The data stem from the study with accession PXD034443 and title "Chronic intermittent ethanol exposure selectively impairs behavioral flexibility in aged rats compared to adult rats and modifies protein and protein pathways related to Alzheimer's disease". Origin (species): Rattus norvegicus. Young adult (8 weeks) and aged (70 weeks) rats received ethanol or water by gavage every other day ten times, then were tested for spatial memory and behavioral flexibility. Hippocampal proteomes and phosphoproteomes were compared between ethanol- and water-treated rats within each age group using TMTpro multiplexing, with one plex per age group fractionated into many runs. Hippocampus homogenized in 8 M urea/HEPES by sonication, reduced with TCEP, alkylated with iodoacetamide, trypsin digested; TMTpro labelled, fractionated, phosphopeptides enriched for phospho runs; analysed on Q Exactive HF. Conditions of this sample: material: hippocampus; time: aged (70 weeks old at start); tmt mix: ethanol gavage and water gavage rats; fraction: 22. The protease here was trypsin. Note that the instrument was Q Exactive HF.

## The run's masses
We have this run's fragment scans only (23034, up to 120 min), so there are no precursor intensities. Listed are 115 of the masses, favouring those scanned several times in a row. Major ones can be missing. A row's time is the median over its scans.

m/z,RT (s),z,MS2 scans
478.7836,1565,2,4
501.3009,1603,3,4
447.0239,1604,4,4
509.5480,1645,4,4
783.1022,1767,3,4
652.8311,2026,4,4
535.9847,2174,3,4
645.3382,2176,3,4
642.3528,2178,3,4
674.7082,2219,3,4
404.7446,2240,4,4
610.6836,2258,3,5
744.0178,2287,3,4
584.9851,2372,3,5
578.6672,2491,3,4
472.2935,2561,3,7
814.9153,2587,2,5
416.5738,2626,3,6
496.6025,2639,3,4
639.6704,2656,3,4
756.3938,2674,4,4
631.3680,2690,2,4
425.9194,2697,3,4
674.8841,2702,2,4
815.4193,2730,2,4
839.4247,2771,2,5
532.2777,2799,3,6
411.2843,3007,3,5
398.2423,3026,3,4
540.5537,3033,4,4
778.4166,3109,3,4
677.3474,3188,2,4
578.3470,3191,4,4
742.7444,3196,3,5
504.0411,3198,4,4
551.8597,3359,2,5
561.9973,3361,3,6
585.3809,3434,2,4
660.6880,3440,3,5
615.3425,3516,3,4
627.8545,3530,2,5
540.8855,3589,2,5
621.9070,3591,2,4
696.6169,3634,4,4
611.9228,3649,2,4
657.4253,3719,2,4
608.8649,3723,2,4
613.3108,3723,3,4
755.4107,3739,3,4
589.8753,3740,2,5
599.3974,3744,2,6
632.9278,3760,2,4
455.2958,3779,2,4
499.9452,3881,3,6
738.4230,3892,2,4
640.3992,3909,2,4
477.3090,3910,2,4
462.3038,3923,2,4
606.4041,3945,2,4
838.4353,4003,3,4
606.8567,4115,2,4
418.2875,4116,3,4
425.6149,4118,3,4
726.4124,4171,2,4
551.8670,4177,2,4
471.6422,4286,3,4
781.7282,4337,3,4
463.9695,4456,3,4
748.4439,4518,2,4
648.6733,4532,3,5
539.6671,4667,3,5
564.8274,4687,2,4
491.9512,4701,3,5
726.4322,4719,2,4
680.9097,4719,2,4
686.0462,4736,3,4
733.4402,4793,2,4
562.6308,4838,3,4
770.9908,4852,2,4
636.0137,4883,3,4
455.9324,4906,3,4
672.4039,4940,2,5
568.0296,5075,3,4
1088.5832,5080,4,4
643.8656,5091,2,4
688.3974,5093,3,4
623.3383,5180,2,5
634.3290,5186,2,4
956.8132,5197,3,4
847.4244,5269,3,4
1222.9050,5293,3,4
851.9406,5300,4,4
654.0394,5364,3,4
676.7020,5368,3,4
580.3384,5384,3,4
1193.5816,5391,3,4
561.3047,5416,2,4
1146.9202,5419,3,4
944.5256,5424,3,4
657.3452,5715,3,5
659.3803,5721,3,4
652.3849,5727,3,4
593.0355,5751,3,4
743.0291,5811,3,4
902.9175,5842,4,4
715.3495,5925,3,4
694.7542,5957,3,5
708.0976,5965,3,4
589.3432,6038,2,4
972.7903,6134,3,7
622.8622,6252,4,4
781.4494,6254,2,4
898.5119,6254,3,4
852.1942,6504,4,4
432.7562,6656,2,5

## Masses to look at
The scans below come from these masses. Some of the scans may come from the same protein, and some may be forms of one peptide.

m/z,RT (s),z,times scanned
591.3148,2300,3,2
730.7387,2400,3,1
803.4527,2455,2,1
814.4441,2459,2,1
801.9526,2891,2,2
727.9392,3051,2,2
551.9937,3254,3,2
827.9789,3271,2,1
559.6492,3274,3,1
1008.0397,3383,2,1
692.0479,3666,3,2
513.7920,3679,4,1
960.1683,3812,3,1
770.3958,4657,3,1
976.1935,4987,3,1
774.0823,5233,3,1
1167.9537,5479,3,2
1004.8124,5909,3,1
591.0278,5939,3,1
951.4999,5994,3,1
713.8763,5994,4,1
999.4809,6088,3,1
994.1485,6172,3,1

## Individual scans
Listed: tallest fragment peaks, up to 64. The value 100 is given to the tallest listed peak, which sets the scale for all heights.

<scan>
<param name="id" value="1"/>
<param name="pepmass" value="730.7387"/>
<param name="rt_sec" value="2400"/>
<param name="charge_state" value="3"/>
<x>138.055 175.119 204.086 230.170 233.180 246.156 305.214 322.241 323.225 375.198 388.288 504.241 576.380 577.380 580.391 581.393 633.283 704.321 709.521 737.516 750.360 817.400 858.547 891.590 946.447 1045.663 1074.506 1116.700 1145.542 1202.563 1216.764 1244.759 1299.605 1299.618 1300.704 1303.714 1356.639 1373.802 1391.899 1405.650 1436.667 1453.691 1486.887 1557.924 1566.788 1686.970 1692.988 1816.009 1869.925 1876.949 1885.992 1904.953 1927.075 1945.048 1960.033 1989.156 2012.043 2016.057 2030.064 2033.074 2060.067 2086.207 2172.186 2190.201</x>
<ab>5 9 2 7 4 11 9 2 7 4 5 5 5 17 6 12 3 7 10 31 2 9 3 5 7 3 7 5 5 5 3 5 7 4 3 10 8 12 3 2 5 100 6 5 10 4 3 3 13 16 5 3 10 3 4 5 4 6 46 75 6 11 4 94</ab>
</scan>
Explained peaks:
1453.69  y14
2190.20  parent
737.52  b1
1373.80  b8
246.16  y2
709.52  a1
175.12  y1
817.40  y7
305.21  tag ion
1356.64  y13
704.32  y6
946.45  y8
1074.51  y9
1486.89  b9
504.24  y4
1557.92  b10
1436.67  y14-NH3
1145.54  y10
1202.56  y11
1244.76  b7
1116.70  b6
891.59  b3
1686.97  b11
1299.62  y12
375.20  y3
1945.05  b13
1216.76  a7
1045.66  b5
1816.01  b12
633.28  y5
Match: [TMTpro]-K[TMTpro]PGPGAQELAEEEAR (very strong, 99%)
Source protein: Similar to Sspn protein (Predicted) (Sspn, A6IN14)

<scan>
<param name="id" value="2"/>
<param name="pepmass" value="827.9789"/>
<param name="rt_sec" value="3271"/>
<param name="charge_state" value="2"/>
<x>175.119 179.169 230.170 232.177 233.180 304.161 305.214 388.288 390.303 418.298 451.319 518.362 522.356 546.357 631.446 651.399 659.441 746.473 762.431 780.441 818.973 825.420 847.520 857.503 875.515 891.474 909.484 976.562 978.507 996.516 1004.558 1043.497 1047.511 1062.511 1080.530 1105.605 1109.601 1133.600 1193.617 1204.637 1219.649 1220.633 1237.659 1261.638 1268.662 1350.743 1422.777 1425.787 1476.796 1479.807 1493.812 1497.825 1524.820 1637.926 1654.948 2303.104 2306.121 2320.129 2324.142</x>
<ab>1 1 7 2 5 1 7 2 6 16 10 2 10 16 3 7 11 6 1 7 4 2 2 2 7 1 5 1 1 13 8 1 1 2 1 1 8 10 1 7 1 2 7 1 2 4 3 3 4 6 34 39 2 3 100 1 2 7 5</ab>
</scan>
Explained peaks:
1654.95  parent
418.30  b1
546.36  b2
996.52  y6
659.44  b3
451.32  y1
1133.60  b7
522.36  y2
1004.56  b6
1109.60  y7
780.44  y4
305.21  tag ion
1237.66  y8
875.52  b5
1204.64  b8
651.40  y3
390.30  a1
746.47  b4
909.48  y5
818.97  parent-H2O 2+
631.45  a3
1220.63  y8-NH3
518.36  a2
857.50  b5-H2O
847.52  a5
1105.61  a7
1219.65  y8-H2O
976.56  a6
762.43  y4-H2O
891.47  y5-H2O
978.51  y6-H2O
Match: [TMTpro]-LQLSEEEAK[TMTpro] (very strong, 99%)
Source protein: Unconventional myosin-Va (Myo5a, Q9QYF3)

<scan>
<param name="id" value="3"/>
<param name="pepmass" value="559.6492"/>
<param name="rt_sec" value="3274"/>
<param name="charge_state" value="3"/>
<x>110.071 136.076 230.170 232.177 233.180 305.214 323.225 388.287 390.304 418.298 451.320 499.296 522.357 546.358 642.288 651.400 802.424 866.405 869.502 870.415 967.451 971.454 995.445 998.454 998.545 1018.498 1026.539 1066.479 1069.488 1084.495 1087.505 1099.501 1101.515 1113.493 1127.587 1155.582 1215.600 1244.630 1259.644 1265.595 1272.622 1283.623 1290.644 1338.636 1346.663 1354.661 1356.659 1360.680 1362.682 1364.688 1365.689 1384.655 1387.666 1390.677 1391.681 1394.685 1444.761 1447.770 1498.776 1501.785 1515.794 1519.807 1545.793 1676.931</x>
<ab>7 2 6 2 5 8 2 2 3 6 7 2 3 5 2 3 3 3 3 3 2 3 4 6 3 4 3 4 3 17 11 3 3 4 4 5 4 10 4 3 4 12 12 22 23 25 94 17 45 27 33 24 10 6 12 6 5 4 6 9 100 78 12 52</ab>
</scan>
Explained peaks:
1676.93  parent
305.21  tag ion
451.32  y1
418.30  b1
546.36  b2
1155.58  b7
1259.64  y8
1127.59  a7
1018.50  y6
390.30  a1
802.42  y4
651.40  y3
522.36  y2
998.55  a6
1026.54  b6
Match: [TMTpro]-LQLSEEEAK[TMTpro] plus a sodium ion in place of a proton (+21.982 Da), site not determined (weak, 40%); else something else (weak, 60%)
Source protein: Unconventional myosin-Va (Myo5a, Q9QYF3), if the peptide is right

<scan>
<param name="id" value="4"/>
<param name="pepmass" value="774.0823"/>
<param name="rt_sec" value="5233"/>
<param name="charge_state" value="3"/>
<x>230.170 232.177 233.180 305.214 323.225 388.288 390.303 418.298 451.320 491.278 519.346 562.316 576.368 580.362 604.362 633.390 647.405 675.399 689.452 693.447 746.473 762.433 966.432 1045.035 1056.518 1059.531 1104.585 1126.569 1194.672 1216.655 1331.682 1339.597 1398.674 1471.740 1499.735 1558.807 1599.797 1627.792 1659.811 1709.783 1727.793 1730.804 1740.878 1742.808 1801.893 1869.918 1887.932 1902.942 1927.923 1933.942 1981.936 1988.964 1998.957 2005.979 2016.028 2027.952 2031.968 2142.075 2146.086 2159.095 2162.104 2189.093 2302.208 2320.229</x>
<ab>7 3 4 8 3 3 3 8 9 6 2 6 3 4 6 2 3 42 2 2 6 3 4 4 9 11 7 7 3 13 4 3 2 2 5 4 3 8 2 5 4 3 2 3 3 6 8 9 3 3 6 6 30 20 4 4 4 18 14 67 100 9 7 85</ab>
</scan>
Explained peaks:
2320.23  parent
1902.94  y13
451.32  y1
418.30  b1
1627.79  b11
305.21  tag ion
1126.57  b7
1869.92  b13
1499.74  b10
1558.81  y10
1331.68  y8
580.36  y2
390.30  a1
1194.67  y7
1801.89  y12
762.43  b4
1599.80  a11
693.45  y3
1471.74  a10
519.35  b2
1740.88  b12
633.39  b3
Match: [TMTpro]-LTNENLDLMEQLEK[TMTpro] with a sodium ion in place of a proton (+21.982 Da); the site is not settled (weak, 40%); else something else (weak, 60%)
Source protein: Unconventional myosin-Va (Myo5a, Q9QYF3), if the peptide is right

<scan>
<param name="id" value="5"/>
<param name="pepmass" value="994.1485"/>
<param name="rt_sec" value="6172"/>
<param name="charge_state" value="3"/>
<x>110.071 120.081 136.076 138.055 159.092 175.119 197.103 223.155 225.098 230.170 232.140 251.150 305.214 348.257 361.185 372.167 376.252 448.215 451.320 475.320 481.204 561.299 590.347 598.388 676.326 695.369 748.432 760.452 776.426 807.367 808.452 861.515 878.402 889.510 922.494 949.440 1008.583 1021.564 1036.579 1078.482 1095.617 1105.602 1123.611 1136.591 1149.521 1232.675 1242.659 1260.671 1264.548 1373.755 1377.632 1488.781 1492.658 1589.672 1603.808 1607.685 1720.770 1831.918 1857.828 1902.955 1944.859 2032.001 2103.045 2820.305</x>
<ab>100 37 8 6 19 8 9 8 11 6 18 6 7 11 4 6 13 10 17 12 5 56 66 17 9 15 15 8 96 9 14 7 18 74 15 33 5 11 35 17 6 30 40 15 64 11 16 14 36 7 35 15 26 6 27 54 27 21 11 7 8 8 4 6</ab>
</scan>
Explained peaks:
110.07  H immonium
776.43  b4
889.51  b5
590.35  b3
1149.52  y11
561.30  y5
1607.69  y15
1123.61  b7
120.08  F immonium
1264.55  y12
1036.58  b6
1377.63  y13
949.44  y9
1105.60  b7-H2O
1720.77  y16
1603.81  b11
1492.66  y14
1831.92  b13
159.09  W immonium
232.14  y2
878.40  y8
1078.48  y10
1242.66  b8-H2O
748.43  a4
1488.78  b10
1260.67  b8
376.25  b1
475.32  b2
1232.68  a8
348.26  a1
225.10  internal SH
1857.83  y17
448.22  y4
197.10  internal SH-CO
807.37  y7
676.33  y6
175.12  y1
223.16  internal HI-CO
1944.86  y18
2032.00  b15
1902.96  b14
1373.76  b9
861.52  a5
305.21  tag ion
1095.62  a7
372.17  internal FSH
1589.67  y15-H2O
251.15  internal HI
481.20  internal HIDD
1008.58  a6
361.19  y3
2103.05  b16
Match: [TMTpro]-AVDWIFSHIDDLDAEAAMDISEGR (very strong, 99%)
Source protein: Ubiquitin carboxyl-terminal hydrolase (Usp5, A6ILL7)

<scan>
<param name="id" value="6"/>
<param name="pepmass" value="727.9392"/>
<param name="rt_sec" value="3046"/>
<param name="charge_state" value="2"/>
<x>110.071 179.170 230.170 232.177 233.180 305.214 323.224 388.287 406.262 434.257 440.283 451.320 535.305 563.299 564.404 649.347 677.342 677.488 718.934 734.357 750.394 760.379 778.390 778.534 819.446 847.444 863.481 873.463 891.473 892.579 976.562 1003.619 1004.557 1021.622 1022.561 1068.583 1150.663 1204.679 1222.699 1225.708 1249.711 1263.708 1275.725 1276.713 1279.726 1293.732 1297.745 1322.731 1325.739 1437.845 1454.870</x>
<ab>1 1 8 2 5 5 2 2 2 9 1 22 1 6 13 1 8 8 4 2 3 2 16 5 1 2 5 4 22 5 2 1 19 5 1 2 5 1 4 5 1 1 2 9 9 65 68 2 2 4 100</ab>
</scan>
Explained peaks:
1454.87  parent
891.47  b5
451.32  y1
1004.56  b6
778.39  b4
564.40  y2
434.26  b1
677.49  y3
677.34  b3
563.30  b2
305.21  tag ion
1021.62  y6
778.53  y4
863.48  a5
892.58  y5
718.93  parent-H2O 2+
873.46  b5-H2O
750.39  a4
760.38  b4-H2O
406.26  a1
976.56  a6
535.31  a2
649.35  a3
1003.62  y6-H2O
Match: [TMTpro]-EENTLLK[TMTpro] (very strong, 99%)
Source protein: Unconventional myosin-Va (Myo5a, Q9QYF3)

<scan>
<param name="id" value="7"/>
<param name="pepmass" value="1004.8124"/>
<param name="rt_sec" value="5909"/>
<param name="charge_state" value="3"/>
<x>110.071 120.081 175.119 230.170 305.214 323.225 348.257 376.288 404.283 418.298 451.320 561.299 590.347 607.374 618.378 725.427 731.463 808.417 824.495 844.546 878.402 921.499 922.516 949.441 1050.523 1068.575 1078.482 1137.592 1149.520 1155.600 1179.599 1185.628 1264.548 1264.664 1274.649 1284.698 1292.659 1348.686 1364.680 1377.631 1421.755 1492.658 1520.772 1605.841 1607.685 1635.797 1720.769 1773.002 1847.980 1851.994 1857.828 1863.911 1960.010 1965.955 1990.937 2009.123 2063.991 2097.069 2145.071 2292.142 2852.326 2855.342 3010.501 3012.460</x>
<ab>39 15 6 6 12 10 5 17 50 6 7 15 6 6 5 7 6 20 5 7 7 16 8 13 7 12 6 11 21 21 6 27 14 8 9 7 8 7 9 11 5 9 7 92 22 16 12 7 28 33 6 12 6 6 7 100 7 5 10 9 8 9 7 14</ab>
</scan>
Against scan 5, this peptide measures about 31.99 Da heavier. The peaks in common include that scan's y10, y11, y12, y13, y14, y15, y16 and y17. Shifted by that mass: that scan's b4 to 808.42, b5 to 921.50, b6 to 1068.58, b7 to 1155.60, b8 to 1292.66.
Explained peaks:
110.07  H immonium
1607.69  y15
1155.60  b7
1149.52  y11
808.42  b4
1635.80  b11
921.50  b5
120.08  F immonium
561.30  y5
1264.55  y12
949.44  y9
1863.91  b13
1068.58  b6
305.21  tag ion
1720.77  y16
1377.63  y13
1137.59  b7-H2O
1492.66  y14
1274.65  b8-H2O
1264.66  a8
1292.66  b8
1520.77  b10
878.40  y8
2063.99  b15
175.12  y1
1078.48  y10
1857.83  y17
590.35  b3
348.26  a1
Match: [TMTpro]-AVDW[Dioxidation]IFSHIDDLDAEAAMDISEGR (strong, 85%); else something else (very weak, 15%)
Source protein: Ubiquitin carboxyl-terminal hydrolase (Usp5, A6ILL7)

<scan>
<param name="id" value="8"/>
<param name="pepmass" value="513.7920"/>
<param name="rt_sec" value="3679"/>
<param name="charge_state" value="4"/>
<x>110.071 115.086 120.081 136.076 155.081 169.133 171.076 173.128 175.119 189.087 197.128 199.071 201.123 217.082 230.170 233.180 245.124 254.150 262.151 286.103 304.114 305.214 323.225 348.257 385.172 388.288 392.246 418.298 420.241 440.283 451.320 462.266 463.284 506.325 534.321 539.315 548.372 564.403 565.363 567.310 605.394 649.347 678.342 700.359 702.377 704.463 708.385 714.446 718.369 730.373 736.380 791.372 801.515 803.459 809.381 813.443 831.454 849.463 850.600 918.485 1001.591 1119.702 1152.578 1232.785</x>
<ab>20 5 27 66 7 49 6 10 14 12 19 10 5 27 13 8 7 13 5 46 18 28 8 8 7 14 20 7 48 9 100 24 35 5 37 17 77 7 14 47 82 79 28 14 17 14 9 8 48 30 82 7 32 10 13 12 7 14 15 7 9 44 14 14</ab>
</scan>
Explained peaks:
451.32  y1
736.38  b5
605.39  y3
649.35  b4
548.37  y2
169.13  internal VP-CO
718.37  b5-H2O
286.10  internal SES-H2O
534.32  b3
463.28  b2
801.52  y5
305.21  tag ion
217.08  internal SE
392.25  b1
197.13  internal VP
304.11  internal SES
704.46  y4
1152.58  b9
849.46  b6
254.15  internal PVG
189.09  internal SE-CO
199.07  internal SE-H2O
173.13  internal SI-CO
708.39  a5
155.08  internal GP
918.49  b7-H2O
831.45  b6-H2O
506.33  a3
201.12  internal SI
Match: [TMTpro]-SAADSISESVPVGPK[TMTpro] (very strong, 99%)
Source protein: Ubiquitin carboxyl-terminal hydrolase (Usp5, A6ILL7)

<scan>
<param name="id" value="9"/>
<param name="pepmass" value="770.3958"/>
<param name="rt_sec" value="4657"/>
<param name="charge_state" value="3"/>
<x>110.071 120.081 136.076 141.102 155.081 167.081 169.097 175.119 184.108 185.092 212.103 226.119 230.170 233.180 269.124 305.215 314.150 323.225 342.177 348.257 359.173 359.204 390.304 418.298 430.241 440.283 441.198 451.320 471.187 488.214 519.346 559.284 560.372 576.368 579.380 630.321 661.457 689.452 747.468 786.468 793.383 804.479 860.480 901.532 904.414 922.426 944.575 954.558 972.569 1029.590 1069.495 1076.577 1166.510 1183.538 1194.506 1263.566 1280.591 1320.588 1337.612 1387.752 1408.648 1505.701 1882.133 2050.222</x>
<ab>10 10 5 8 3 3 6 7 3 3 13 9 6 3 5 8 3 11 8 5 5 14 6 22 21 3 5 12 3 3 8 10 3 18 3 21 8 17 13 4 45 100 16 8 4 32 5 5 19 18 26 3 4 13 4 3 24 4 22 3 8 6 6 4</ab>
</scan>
Explained peaks:
804.48  b5
793.38  y7
922.43  y8
1069.50  y9
1280.59  y11
418.30  b1
1337.61  y12
630.32  y6
430.24  y4
972.57  b7
576.37  b3
1029.59  b8
689.45  b4
359.20  y3
1183.54  y10
212.10  internal PN
559.28  y5
120.08  F immonium
226.12  internal PAG
342.18  y3-NH3
519.35  b2
1408.65  y13
141.10  internal PA-CO
305.22  tag ion
901.53  b6
661.46  a4
175.12  y1
169.10  internal PA
1505.70  y14
390.30  a1
136.08  Y immonium
944.58  a7
954.56  b7-H2O
359.17  internal PNF
269.12  internal GPN
904.41  y8-H2O
1320.59  y12-NH3
1166.51  y10-NH3
786.47  b5-H2O
167.08  internal PS-H2O
155.08  internal GP
488.21  internal PNFE
184.11  internal PN-CO
1387.75  b11
185.09  internal PS
1263.57  y11-NH3
Match: [TMTpro]-ITGLDPAGPNFEYAEAPSR (very strong, 99%)
Source protein: Lipoprotein lipase (Lpl, Q06000)

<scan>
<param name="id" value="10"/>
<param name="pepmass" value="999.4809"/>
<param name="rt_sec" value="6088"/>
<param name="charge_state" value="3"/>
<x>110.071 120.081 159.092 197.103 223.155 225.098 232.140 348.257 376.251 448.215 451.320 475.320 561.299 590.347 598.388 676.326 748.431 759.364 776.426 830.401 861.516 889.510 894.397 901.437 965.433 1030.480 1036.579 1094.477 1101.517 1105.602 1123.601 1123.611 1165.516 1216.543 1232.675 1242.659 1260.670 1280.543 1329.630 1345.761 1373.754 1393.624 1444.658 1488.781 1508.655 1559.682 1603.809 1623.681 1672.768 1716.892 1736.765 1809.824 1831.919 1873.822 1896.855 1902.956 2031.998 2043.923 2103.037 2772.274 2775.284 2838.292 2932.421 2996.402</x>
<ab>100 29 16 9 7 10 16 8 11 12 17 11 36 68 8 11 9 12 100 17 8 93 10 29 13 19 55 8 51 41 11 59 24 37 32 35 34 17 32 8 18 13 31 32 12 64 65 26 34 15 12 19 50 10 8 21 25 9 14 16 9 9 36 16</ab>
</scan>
Relative to scan 5, the neutral mass is about 16.00 Da heavier. The peaks in common include that scan's b13, b14, b15, b16, y2, y4, y5 and y6. Moved by the same mass: scan 5's y8 to 894.40, y9 to 965.43, y10 to 1094.48, y11 to 1165.52, y12 to 1280.54.
Explained peaks:
110.07  H immonium
776.43  b4
889.51  b5
590.35  b3
1603.81  b11
1559.68  y15-CH4SO
1123.61  b7
1036.58  b6
1101.52  y11-CH4SO
1831.92  b13
1105.60  b7-H2O
1216.54  y12-CH4SO
561.30  y5
1242.66  b8-H2O
1260.67  b8
1672.77  y16-CH4SO
1232.68  a8
1329.63  y13-CH4SO
1488.78  b10
1444.66  y14-CH4SO
901.44  y9-CH4SO
120.08  F immonium
1623.68  y15
2032.00  b15
1165.52  y11
1902.96  b14
1030.48  y10-CH4SO
1809.82  y17-CH4SO
1373.75  b9
830.40  y8-CH4SO
1280.54  y12
232.14  y2
159.09  W immonium
1716.89  b12
2103.04  b16
1393.62  y13
965.43  y9
1736.77  y16
759.36  y7-CH4SO
1508.66  y14
448.22  y4
676.33  y6
475.32  b2
376.25  b1
894.40  y8
225.10  internal SH
1873.82  y17
748.43  a4
197.10  internal SH-CO
2043.92  y19-CH4SO
348.26  a1
861.52  a5
1345.76  a9
1094.48  y10
1896.86  y18-CH4SO
Match: [TMTpro]-AVDWIFSHIDDLDAEAAM[Oxidation]DISEGR (very strong, 99%)
Source protein: Ubiquitin carboxyl-terminal hydrolase (Usp5, A6ILL7)

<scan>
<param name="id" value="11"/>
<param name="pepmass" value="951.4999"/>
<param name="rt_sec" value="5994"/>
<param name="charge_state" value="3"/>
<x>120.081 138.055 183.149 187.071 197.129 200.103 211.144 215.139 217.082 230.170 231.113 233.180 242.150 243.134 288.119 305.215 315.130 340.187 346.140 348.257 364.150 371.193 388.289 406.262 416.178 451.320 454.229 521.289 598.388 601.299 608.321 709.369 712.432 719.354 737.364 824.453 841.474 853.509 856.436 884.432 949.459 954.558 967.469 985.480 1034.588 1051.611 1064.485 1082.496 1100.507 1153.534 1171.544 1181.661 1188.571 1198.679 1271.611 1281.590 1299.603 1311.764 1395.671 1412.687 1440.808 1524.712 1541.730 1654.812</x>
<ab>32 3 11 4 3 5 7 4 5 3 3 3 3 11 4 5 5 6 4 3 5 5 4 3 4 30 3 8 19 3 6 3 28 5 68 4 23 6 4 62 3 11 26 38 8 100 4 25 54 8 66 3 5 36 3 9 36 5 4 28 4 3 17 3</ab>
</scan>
Explained peaks:
1051.61  y6
737.36  b4
1171.54  b8
884.43  b5
1100.51  b7
985.48  b6
1299.60  b9
1198.68  y7
120.08  F immonium
451.32  y1
712.43  y3
1412.69  b10
967.47  b6-H2O
1082.50  b7-H2O
841.47  y4
598.39  y2
1541.73  b11
183.15  internal PL-CO
954.56  y5
243.13  internal LE
1281.59  b9-H2O
521.29  b2
1153.53  b8-H2O
1034.59  y6-NH3
211.14  internal PL
340.19  internal PLE
608.32  b3
1311.76  y8
217.08  internal SE
305.22  tag ion
719.35  b4-H2O
200.10  internal AQ
364.15  internal SEF
315.13  internal DAQ
371.19  internal QLE
288.12  internal TDA
416.18  internal TDAQ
346.14  internal SEF-H2O
187.07  internal DA
1440.81  y9
856.44  a5
824.45  y4-NH3
215.14  internal LE-CO
1395.67  b10-NH3
1271.61  a9
1524.71  b11-NH3
242.15  internal QL
1181.66  y7-NH3
601.30  internal PLENF
1654.81  b12
709.37  a4
454.23  internal PLEN
406.26  b1
Match: [TMTpro]-TDSEFTDAQLEIFPLENFK[TMTpro] (very strong, 99%)
Source protein: AP-4 complex subunit epsilon (Ap4e1, A0ABK0M9P9)

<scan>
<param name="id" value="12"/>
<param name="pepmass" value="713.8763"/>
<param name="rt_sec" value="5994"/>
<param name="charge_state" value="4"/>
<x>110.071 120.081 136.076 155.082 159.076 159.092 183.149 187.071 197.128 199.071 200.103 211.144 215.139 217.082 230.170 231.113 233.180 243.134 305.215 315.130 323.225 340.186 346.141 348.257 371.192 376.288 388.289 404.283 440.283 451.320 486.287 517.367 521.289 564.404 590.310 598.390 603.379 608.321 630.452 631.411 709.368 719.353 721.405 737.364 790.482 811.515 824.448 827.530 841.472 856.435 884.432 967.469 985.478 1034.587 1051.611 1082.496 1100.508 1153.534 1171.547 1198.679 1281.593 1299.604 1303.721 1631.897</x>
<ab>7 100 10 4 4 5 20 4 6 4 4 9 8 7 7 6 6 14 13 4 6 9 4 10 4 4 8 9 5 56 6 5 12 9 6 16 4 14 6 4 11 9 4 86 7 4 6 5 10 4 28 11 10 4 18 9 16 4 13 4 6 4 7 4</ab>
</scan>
The same neutral mass as scan 11, in a different charge state and at about the same time. Shared peaks include that scan's b7, b8, b9, y1, y2, y4, y6 and y7.
Explained peaks:
120.08  F immonium
737.36  b4
451.32  y1
884.43  b5
183.15  internal PL-CO
1051.61  y6
598.39  y2
1100.51  b7
608.32  b3
243.13  internal LE
305.22  tag ion
1171.55  b8
521.29  b2
967.47  b6-H2O
709.37  parent-H2O 4+
841.47  y4
985.48  b6
1082.50  b7-H2O
340.19  internal PLE
211.14  internal PL
719.35  b4-H2O
215.14  internal LE-CO
217.08  internal SE
1281.59  b9-H2O
824.45  y4-NH3
590.31  b3-H2O
371.19  internal QLE
199.07  internal SE-H2O
856.44  a5
159.08  internal DA-CO
200.10  internal AQ
1153.53  b8-H2O
1198.68  y7
1034.59  y6-NH3
1299.60  b9
187.07  internal DA
315.13  internal DAQ
Match: [TMTpro]-TDSEFTDAQLEIFPLENFK[TMTpro] (very strong, 99%)
Source protein: AP-4 complex subunit epsilon (Ap4e1, A0ABK0M9P9)

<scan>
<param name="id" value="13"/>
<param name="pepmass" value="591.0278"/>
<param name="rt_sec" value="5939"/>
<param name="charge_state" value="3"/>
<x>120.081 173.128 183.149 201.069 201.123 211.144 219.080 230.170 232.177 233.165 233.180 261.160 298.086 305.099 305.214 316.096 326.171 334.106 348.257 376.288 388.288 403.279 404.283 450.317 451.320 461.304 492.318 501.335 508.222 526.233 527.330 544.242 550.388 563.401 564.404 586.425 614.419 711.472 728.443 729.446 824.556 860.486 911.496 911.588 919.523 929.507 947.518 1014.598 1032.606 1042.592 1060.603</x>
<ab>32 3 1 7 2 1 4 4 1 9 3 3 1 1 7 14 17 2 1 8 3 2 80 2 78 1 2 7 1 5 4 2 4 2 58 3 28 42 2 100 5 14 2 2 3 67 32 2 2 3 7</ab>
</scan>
Explained peaks:
729.45  b4
404.28  b1
451.32  y1
929.51  b6-H2O
564.40  y2
711.47  y3
947.52  b6
120.08  F immonium
614.42  b3
326.17  internal PLD
860.49  b5
316.10  internal DMS-H2O
233.17  internal LF-CO
376.29  a1
305.21  tag ion
501.34  b2
201.07  internal MS-H2O
1060.60  b7
824.56  y4
219.08  internal MS
1042.59  b7-H2O
919.52  a6
173.13  internal SL-CO
261.16  internal LF
586.43  a3
911.59  y5
544.24  internal PLDMS
1032.61  a7
334.11  internal DMS
201.12  internal SL
211.14  internal PL
183.15  internal PL-CO
Match: [TMTpro]-VPLDMSLFLK[TMTpro] (very strong, 99%)
Source protein: Unconventional myosin-Va (Myo5a, Q9QYF3)

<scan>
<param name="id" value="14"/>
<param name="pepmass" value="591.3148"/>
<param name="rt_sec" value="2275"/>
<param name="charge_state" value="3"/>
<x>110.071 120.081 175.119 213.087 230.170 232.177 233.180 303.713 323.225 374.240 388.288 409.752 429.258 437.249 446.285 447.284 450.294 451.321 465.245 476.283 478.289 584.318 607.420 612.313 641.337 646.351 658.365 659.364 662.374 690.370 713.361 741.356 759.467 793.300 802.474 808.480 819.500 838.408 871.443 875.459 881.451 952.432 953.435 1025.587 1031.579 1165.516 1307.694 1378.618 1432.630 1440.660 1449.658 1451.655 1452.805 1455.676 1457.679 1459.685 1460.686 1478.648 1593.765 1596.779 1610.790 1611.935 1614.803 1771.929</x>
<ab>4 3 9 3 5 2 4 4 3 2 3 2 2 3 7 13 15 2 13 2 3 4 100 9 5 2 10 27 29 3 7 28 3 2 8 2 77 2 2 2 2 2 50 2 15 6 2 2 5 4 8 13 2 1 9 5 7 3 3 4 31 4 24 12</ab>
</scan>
Explained peaks:
607.42  y2
819.50  y4
953.44  b5
741.36  b3
1031.58  y6
465.25  b1
1771.93  parent
175.12  y1
612.31  b2
802.47  y4-NH3
713.36  a3
1165.52  b7
584.32  a2
213.09  internal PD
120.08  F immonium
437.25  a1
1307.69  y8
838.41  b4
Match: [TMTpro]-C[Carbamidomethyl]FEPDPDK[TMTpro]R (very strong, 99%)
Source protein: mitogen-activated protein kinase kinase kinase (Map3k5, A0A8I6AEL0)

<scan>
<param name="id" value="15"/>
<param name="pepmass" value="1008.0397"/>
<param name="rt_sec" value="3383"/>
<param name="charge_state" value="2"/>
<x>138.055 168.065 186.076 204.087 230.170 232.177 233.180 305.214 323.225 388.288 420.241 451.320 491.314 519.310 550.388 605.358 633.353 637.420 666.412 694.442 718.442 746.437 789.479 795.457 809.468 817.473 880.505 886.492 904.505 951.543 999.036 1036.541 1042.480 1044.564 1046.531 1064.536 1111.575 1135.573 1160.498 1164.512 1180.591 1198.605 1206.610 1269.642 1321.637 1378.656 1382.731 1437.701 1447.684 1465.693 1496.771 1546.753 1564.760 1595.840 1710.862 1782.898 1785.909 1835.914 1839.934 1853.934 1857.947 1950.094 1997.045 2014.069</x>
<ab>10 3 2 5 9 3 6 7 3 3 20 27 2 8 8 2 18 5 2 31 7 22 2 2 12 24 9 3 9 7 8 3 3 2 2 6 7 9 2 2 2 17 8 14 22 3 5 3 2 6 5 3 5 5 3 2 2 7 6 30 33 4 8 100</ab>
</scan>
Explained peaks:
694.44  y4
451.32  y1
817.47  b5
1321.64  b10
746.44  b4
420.24  b1
633.35  b3
1198.61  y9
1269.64  y10
809.47  y5
904.51  b6
1135.57  b8
880.51  y6
519.31  b2
999.04  parent-H2O 2+
550.39  y2
1206.61  b9
305.21  tag ion
718.44  a4
1111.58  y8
951.54  y7
1064.54  b7
1465.69  b12
1496.77  y12
1564.76  b13
1382.73  y11
1595.84  y13
637.42  y3
1546.75  b13-H2O
1378.66  b11
1437.70  a12
886.49  b6-H2O
1036.54  a7
1447.68  b12-H2O
789.48  a5
1180.59  y9-H2O
491.31  a2
605.36  a3
1046.53  b7-H2O
Match: [TMTpro]-DVNLASC[Carbamidomethyl]AADGSVK[TMTpro] (very strong, 99%)
Source protein: U4/U6 small nuclear ribonucleoprotein Prp4 (Prpf4, D4A7J8)

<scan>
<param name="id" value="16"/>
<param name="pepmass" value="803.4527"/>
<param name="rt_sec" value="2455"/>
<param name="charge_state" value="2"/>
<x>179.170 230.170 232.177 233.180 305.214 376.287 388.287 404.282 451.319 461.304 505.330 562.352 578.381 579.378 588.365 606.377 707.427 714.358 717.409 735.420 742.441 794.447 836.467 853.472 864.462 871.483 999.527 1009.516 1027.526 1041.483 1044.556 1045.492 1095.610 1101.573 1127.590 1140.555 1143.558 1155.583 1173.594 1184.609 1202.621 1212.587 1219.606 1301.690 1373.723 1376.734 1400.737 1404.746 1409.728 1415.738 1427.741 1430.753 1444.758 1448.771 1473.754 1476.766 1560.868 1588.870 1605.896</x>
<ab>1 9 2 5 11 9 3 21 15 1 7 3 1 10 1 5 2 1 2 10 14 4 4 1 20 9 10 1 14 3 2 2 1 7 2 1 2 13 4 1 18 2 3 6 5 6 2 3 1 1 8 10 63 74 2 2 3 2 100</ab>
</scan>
Explained peaks:
1605.90  parent
404.28  b1
864.46  b5
1202.62  y7
451.32  y1
742.44  y3
1027.53  b6
1155.58  b7
305.21  tag ion
735.42  b4
579.38  y2
999.53  a6
376.29  a1
871.48  y4
1101.57  y6
505.33  b2
606.38  b3
794.45  parent-H2O 2+
836.47  a5
562.35  y2-NH3
1127.59  a7
707.43  a4
717.41  b4-H2O
588.37  b3-H2O
1184.61  y7-H2O
578.38  a3
853.47  y4-H2O
1009.52  b6-H2O
Match: [TMTpro]-VTTEEYQK[TMTpro] (very strong, 99%)
Source protein: Coiled-coil-helix-coiled-coil-helix domain containing 3 (Chchd3, A0A8I6AD55)

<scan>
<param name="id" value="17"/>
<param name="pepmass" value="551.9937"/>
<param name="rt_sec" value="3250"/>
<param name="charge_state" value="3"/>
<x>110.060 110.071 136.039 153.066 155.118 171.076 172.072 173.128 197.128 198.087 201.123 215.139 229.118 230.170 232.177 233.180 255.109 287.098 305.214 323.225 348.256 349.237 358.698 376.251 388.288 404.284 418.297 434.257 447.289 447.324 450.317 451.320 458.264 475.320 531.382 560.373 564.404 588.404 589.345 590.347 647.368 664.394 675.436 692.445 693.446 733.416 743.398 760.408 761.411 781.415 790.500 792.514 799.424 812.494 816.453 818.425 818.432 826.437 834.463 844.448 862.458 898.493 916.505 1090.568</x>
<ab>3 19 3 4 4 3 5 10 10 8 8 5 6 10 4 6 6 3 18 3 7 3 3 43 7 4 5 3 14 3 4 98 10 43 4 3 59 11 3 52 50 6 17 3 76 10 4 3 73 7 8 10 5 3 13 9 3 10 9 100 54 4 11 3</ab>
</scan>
Explained peaks:
844.45  b6-H2O
451.32  y1
693.45  y3
761.41  b5
564.40  y2
862.46  b6
590.35  b3
647.37  b4
376.25  b1
475.32  b2
305.21  tag ion
675.44  y3-H2O
447.29  y5 2+
792.51  y4
733.42  a5
173.13  internal TV-CO
834.46  a6
201.12  internal TV
348.26  a1
229.12  internal VE
172.07  internal GN
743.40  b5-H2O
1090.57  b8
447.32  a2
287.10  internal DGN
Match: [TMTpro]-AVDGNTVELK[TMTpro] (very strong, 99%)
Source protein: Heterogeneous nuclear ribonucleoprotein A0 (Hnrnpa0, A0ABK0LU98)

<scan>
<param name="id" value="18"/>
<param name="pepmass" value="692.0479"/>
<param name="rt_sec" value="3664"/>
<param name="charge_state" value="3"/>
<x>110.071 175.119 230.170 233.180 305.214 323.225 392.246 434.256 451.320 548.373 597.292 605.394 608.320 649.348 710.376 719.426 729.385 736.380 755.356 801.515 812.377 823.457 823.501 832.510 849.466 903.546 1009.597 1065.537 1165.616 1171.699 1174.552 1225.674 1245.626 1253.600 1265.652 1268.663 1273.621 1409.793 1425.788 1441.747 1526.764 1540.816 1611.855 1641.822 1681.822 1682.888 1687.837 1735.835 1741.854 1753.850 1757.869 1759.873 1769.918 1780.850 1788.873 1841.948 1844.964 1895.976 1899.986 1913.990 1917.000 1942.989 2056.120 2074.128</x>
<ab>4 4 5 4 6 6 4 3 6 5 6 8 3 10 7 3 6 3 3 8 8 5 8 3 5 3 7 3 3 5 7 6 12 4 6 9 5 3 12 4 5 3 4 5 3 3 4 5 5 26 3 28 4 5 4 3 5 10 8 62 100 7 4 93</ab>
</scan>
Explained peaks: no ion series assigned
Match: unidentified

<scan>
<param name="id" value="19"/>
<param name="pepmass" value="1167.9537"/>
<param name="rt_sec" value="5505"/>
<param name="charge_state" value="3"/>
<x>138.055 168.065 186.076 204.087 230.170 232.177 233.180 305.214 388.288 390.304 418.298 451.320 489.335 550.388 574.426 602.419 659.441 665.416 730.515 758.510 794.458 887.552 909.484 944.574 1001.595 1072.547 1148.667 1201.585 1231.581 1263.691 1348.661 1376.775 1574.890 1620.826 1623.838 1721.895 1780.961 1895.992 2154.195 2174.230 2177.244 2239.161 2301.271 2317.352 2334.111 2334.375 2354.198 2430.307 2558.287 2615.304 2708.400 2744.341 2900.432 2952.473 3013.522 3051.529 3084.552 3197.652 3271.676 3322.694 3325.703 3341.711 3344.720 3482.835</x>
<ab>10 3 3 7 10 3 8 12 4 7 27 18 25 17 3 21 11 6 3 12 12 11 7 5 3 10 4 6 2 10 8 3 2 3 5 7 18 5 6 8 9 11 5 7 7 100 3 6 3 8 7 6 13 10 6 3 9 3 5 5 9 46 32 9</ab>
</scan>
Explained peaks:
418.30  b1
489.34  b2
602.42  b3
1780.96  y9
451.32  y1
550.39  y2
2900.43  y20
794.46  y4
758.51  b5
305.21  tag ion
659.44  b4
887.55  b6
2239.16  y13
1263.69  b10
2952.47  b21
1072.55  y6
3084.55  y22
1348.66  y8
2615.30  y17
1721.90  b14
390.30  a1
909.48  y5
2708.40  b19
3013.52  y21
665.42  y3
2154.20  b15
1201.59  y7
2430.31  b17
2744.34  y18
2301.27  b16
1895.99  y10
944.57  b7
1148.67  b9
3051.53  b22
1001.60  b8
2558.29  y16
2354.20  y14
574.43  a3
1376.78  b11
730.52  a5
Match: [TMTpro]-LAIGVEGGFDLTEDK[TMTpro]FEYDEDVK[TMTpro] (very strong, 99%)
Source protein: Ubiquitin carboxyl-terminal hydrolase (Usp5, A6ILL7)

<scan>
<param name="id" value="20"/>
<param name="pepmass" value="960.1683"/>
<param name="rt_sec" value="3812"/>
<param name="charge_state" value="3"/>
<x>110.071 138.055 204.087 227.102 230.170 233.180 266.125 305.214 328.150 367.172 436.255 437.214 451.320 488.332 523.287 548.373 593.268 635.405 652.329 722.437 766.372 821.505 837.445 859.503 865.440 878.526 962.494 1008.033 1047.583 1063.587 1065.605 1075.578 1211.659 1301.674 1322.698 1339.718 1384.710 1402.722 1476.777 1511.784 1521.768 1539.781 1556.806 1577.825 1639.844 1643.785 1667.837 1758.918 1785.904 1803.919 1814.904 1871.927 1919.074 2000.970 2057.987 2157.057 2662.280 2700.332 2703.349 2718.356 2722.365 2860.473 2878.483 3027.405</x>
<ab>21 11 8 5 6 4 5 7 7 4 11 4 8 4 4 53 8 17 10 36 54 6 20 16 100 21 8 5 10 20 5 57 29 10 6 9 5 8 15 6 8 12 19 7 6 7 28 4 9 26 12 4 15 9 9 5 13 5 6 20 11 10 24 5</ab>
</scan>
Explained peaks:
865.44  b5
1075.58  b7
766.37  b4
548.37  y2
722.44  y4
1211.66  y9
1667.84  b12
1803.92  y14
2878.48  parent
110.07  H immonium
878.53  y6
837.45  a5
635.41  y3
1476.78  y11
1539.78  b11
1814.90  b13
436.26  b1
652.33  b3
1301.67  b9
1047.58  a7
1785.90  y14-H2O
2000.97  b15
1339.72  y10
2057.99  b16
451.32  y1
1402.72  b10
962.49  b6
1521.77  b11-H2O
593.27  internal PETHQ
328.15  internal PET
305.21  tag ion
1577.83  y12
1639.84  a12
821.51  y5
1511.78  a11
1322.70  y10-NH3
2157.06  b17
227.10  internal PE
266.13  internal HQ
1384.71  b10-H2O
1871.93  b14
523.29  b2
367.17  internal THQ
Match: [TMTpro]-MSENVPLPETHQFGEGVSSPK[TMTpro] (very strong, 99%)
Source protein: Neurosecretory protein VGF (Vgf, P20156)

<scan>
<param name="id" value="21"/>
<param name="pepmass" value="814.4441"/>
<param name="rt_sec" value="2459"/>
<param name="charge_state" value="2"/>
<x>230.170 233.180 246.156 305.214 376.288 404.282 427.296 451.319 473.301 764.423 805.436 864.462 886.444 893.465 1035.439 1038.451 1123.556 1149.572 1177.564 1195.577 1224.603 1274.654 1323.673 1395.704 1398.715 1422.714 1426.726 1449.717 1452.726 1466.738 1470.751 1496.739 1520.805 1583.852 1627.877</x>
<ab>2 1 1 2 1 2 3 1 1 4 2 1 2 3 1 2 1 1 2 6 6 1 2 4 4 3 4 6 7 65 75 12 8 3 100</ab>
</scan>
Explained peaks:
1627.88  parent
1224.60  y7
893.47  y4
404.28  b1
305.21  tag ion
1177.56  b7
886.44  b5
805.44  parent-H2O 2+
1123.56  y6
1149.57  a7
451.32  y1
376.29  a1
Match: [TMTpro]-VTTEEYQK[TMTpro] + a sodium ion in place of a proton (+21.982 Da) (site open) (weak, 40%); else something else (weak, 60%)
Source protein: Coiled-coil-helix-coiled-coil-helix domain containing 3 (Chchd3, A0A8I6AD55), if the peptide is right

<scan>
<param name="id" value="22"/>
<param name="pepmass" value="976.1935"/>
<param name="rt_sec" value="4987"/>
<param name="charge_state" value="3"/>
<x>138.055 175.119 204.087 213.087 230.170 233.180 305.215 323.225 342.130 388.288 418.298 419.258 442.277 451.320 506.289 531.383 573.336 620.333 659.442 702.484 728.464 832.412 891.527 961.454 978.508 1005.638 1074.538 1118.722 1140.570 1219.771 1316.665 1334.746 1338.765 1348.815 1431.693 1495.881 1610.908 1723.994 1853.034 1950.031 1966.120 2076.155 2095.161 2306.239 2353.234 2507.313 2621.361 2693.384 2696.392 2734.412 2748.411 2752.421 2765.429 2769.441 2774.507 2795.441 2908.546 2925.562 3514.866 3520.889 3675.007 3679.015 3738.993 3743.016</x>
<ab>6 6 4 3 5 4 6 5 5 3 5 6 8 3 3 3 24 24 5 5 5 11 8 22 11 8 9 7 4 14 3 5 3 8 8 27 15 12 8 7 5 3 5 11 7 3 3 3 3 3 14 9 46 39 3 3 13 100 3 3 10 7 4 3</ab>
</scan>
Explained peaks:
1495.88  y10
620.33  b3
573.34  y5
961.45  b6
1610.91  y11
1219.77  y8
1723.99  y12
832.41  b5
1074.54  b7
1853.03  y13
1348.82  y9
1005.64  y6
1431.69  b10
1118.72  y7
175.12  y1
419.26  b1
305.22  tag ion
2095.16  y15
342.13  internal PDE
1966.12  y14
506.29  b2
1316.67  b9
2621.36  b18-H2O
Match: [TMTpro]-NSNPDEIEIDFETLK[TMTpro]PSTLR (very strong, 99%)
Source protein: Bromodomain containing 4 (Brd4, D3ZGX8)

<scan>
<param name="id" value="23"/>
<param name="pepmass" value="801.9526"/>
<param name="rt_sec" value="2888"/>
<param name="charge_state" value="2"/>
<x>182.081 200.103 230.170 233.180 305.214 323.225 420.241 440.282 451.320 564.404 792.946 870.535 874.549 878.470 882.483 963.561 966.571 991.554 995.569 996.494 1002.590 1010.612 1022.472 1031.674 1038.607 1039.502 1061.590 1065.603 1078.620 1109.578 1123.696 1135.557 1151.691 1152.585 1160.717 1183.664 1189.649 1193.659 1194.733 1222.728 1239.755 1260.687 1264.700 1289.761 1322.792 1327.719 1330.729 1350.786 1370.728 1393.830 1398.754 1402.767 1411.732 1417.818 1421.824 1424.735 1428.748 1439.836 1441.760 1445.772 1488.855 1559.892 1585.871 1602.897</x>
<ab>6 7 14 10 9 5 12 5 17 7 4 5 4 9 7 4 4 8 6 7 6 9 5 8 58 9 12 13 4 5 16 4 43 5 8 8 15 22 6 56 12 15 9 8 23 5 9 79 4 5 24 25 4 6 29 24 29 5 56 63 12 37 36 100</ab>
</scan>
Explained peaks:
1602.90  parent
1350.79  b7
1038.61  b4
1222.73  b6
1151.69  b5
1421.82  b8
1322.79  a7
1123.70  a5
420.24  b1
1010.61  a4
305.21  tag ion
1183.66  y8
182.08  y1
1194.73  a6
1393.83  a8
792.95  parent-H2O 2+
Match: [TMTpro]-DK[TMTpro]GEIAQAY (strong, 95%)
Source protein: Unconventional myosin-Va (Myo5a, Q9QYF3)

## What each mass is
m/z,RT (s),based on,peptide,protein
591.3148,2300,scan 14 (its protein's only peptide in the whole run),[TMTpro]-C[Carbamidomethyl]FEPDPDK[TMTpro]R,Map3k5 (rests on one peptide)
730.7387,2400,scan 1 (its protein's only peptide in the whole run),[TMTpro]-K[TMTpro]PGPGAQELAEEEAR,Sspn (rests on one peptide)
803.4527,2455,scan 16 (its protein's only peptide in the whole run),[TMTpro]-VTTEEYQK[TMTpro],Chchd3 (rests on one peptide)
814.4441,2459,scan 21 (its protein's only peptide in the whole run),"[TMTpro]-VTTEEYQK[TMTpro] plus a sodium ion in place of a proton (+21.982 Da), site not determined (only a guess)","Chchd3, if the peptide is right (rests on one peptide)"
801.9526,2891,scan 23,[TMTpro]-DK[TMTpro]GEIAQAY,Myo5a
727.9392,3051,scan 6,[TMTpro]-EENTLLK[TMTpro],Myo5a
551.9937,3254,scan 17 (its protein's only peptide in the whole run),[TMTpro]-AVDGNTVELK[TMTpro],Hnrnpa0 (rests on one peptide)
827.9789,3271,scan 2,[TMTpro]-LQLSEEEAK[TMTpro],Myo5a
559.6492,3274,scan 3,"[TMTpro]-LQLSEEEAK[TMTpro] plus a sodium ion in place of a proton (+21.982 Da), site not determined (only a guess)","Myo5a, if the peptide is right"
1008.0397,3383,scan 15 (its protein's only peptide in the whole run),[TMTpro]-DVNLASC[Carbamidomethyl]AADGSVK[TMTpro],Prpf4 (rests on one peptide)
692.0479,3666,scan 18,unknown,-
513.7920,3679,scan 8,[TMTpro]-SAADSISESVPVGPK[TMTpro],Usp5
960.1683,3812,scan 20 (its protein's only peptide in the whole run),[TMTpro]-MSENVPLPETHQFGEGVSSPK[TMTpro],Vgf (rests on one peptide)
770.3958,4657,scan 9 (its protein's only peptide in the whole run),[TMTpro]-ITGLDPAGPNFEYAEAPSR,Lpl (rests on one peptide)
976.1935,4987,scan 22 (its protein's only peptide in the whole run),[TMTpro]-NSNPDEIEIDFETLK[TMTpro]PSTLR,Brd4 (rests on one peptide)
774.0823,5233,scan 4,[TMTpro]-LTNENLDLMEQLEK[TMTpro] + a sodium ion in place of a proton (+21.982 Da) (site open) (only a guess),"Myo5a, if the peptide is right"
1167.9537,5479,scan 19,[TMTpro]-LAIGVEGGFDLTEDK[TMTpro]FEYDEDVK[TMTpro],Usp5
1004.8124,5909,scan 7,[TMTpro]-AVDW[Dioxidation]IFSHIDDLDAEAAMDISEGR,Usp5
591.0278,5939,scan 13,[TMTpro]-VPLDMSLFLK[TMTpro],Myo5a
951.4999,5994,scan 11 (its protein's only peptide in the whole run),[TMTpro]-TDSEFTDAQLEIFPLENFK[TMTpro],Ap4e1 (rests on one peptide)
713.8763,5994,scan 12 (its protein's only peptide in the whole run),[TMTpro]-TDSEFTDAQLEIFPLENFK[TMTpro],Ap4e1 (rests on one peptide)
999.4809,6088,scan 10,[TMTpro]-AVDWIFSHIDDLDAEAAM[Oxidation]DISEGR,Usp5
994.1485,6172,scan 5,[TMTpro]-AVDWIFSHIDDLDAEAAMDISEGR,Usp5

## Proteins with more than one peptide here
- Scans 2, 6, 13 and 23: 4 peptides of Unconventional myosin-Va (Myo5a, Q9QYF3). These scans cover residues 971-979, 1029-1035, 1148-1157 and 1304-1312 of its 1828 residues. Scans 3 and 4 may belong here too.
- Scans 5, 7, 8, 10 and 19: 3 peptides of Ubiquitin carboxyl-terminal hydrolase (Usp5, A6ILL7). These scans cover residues 99-121 and 755-793 of its 858 residues.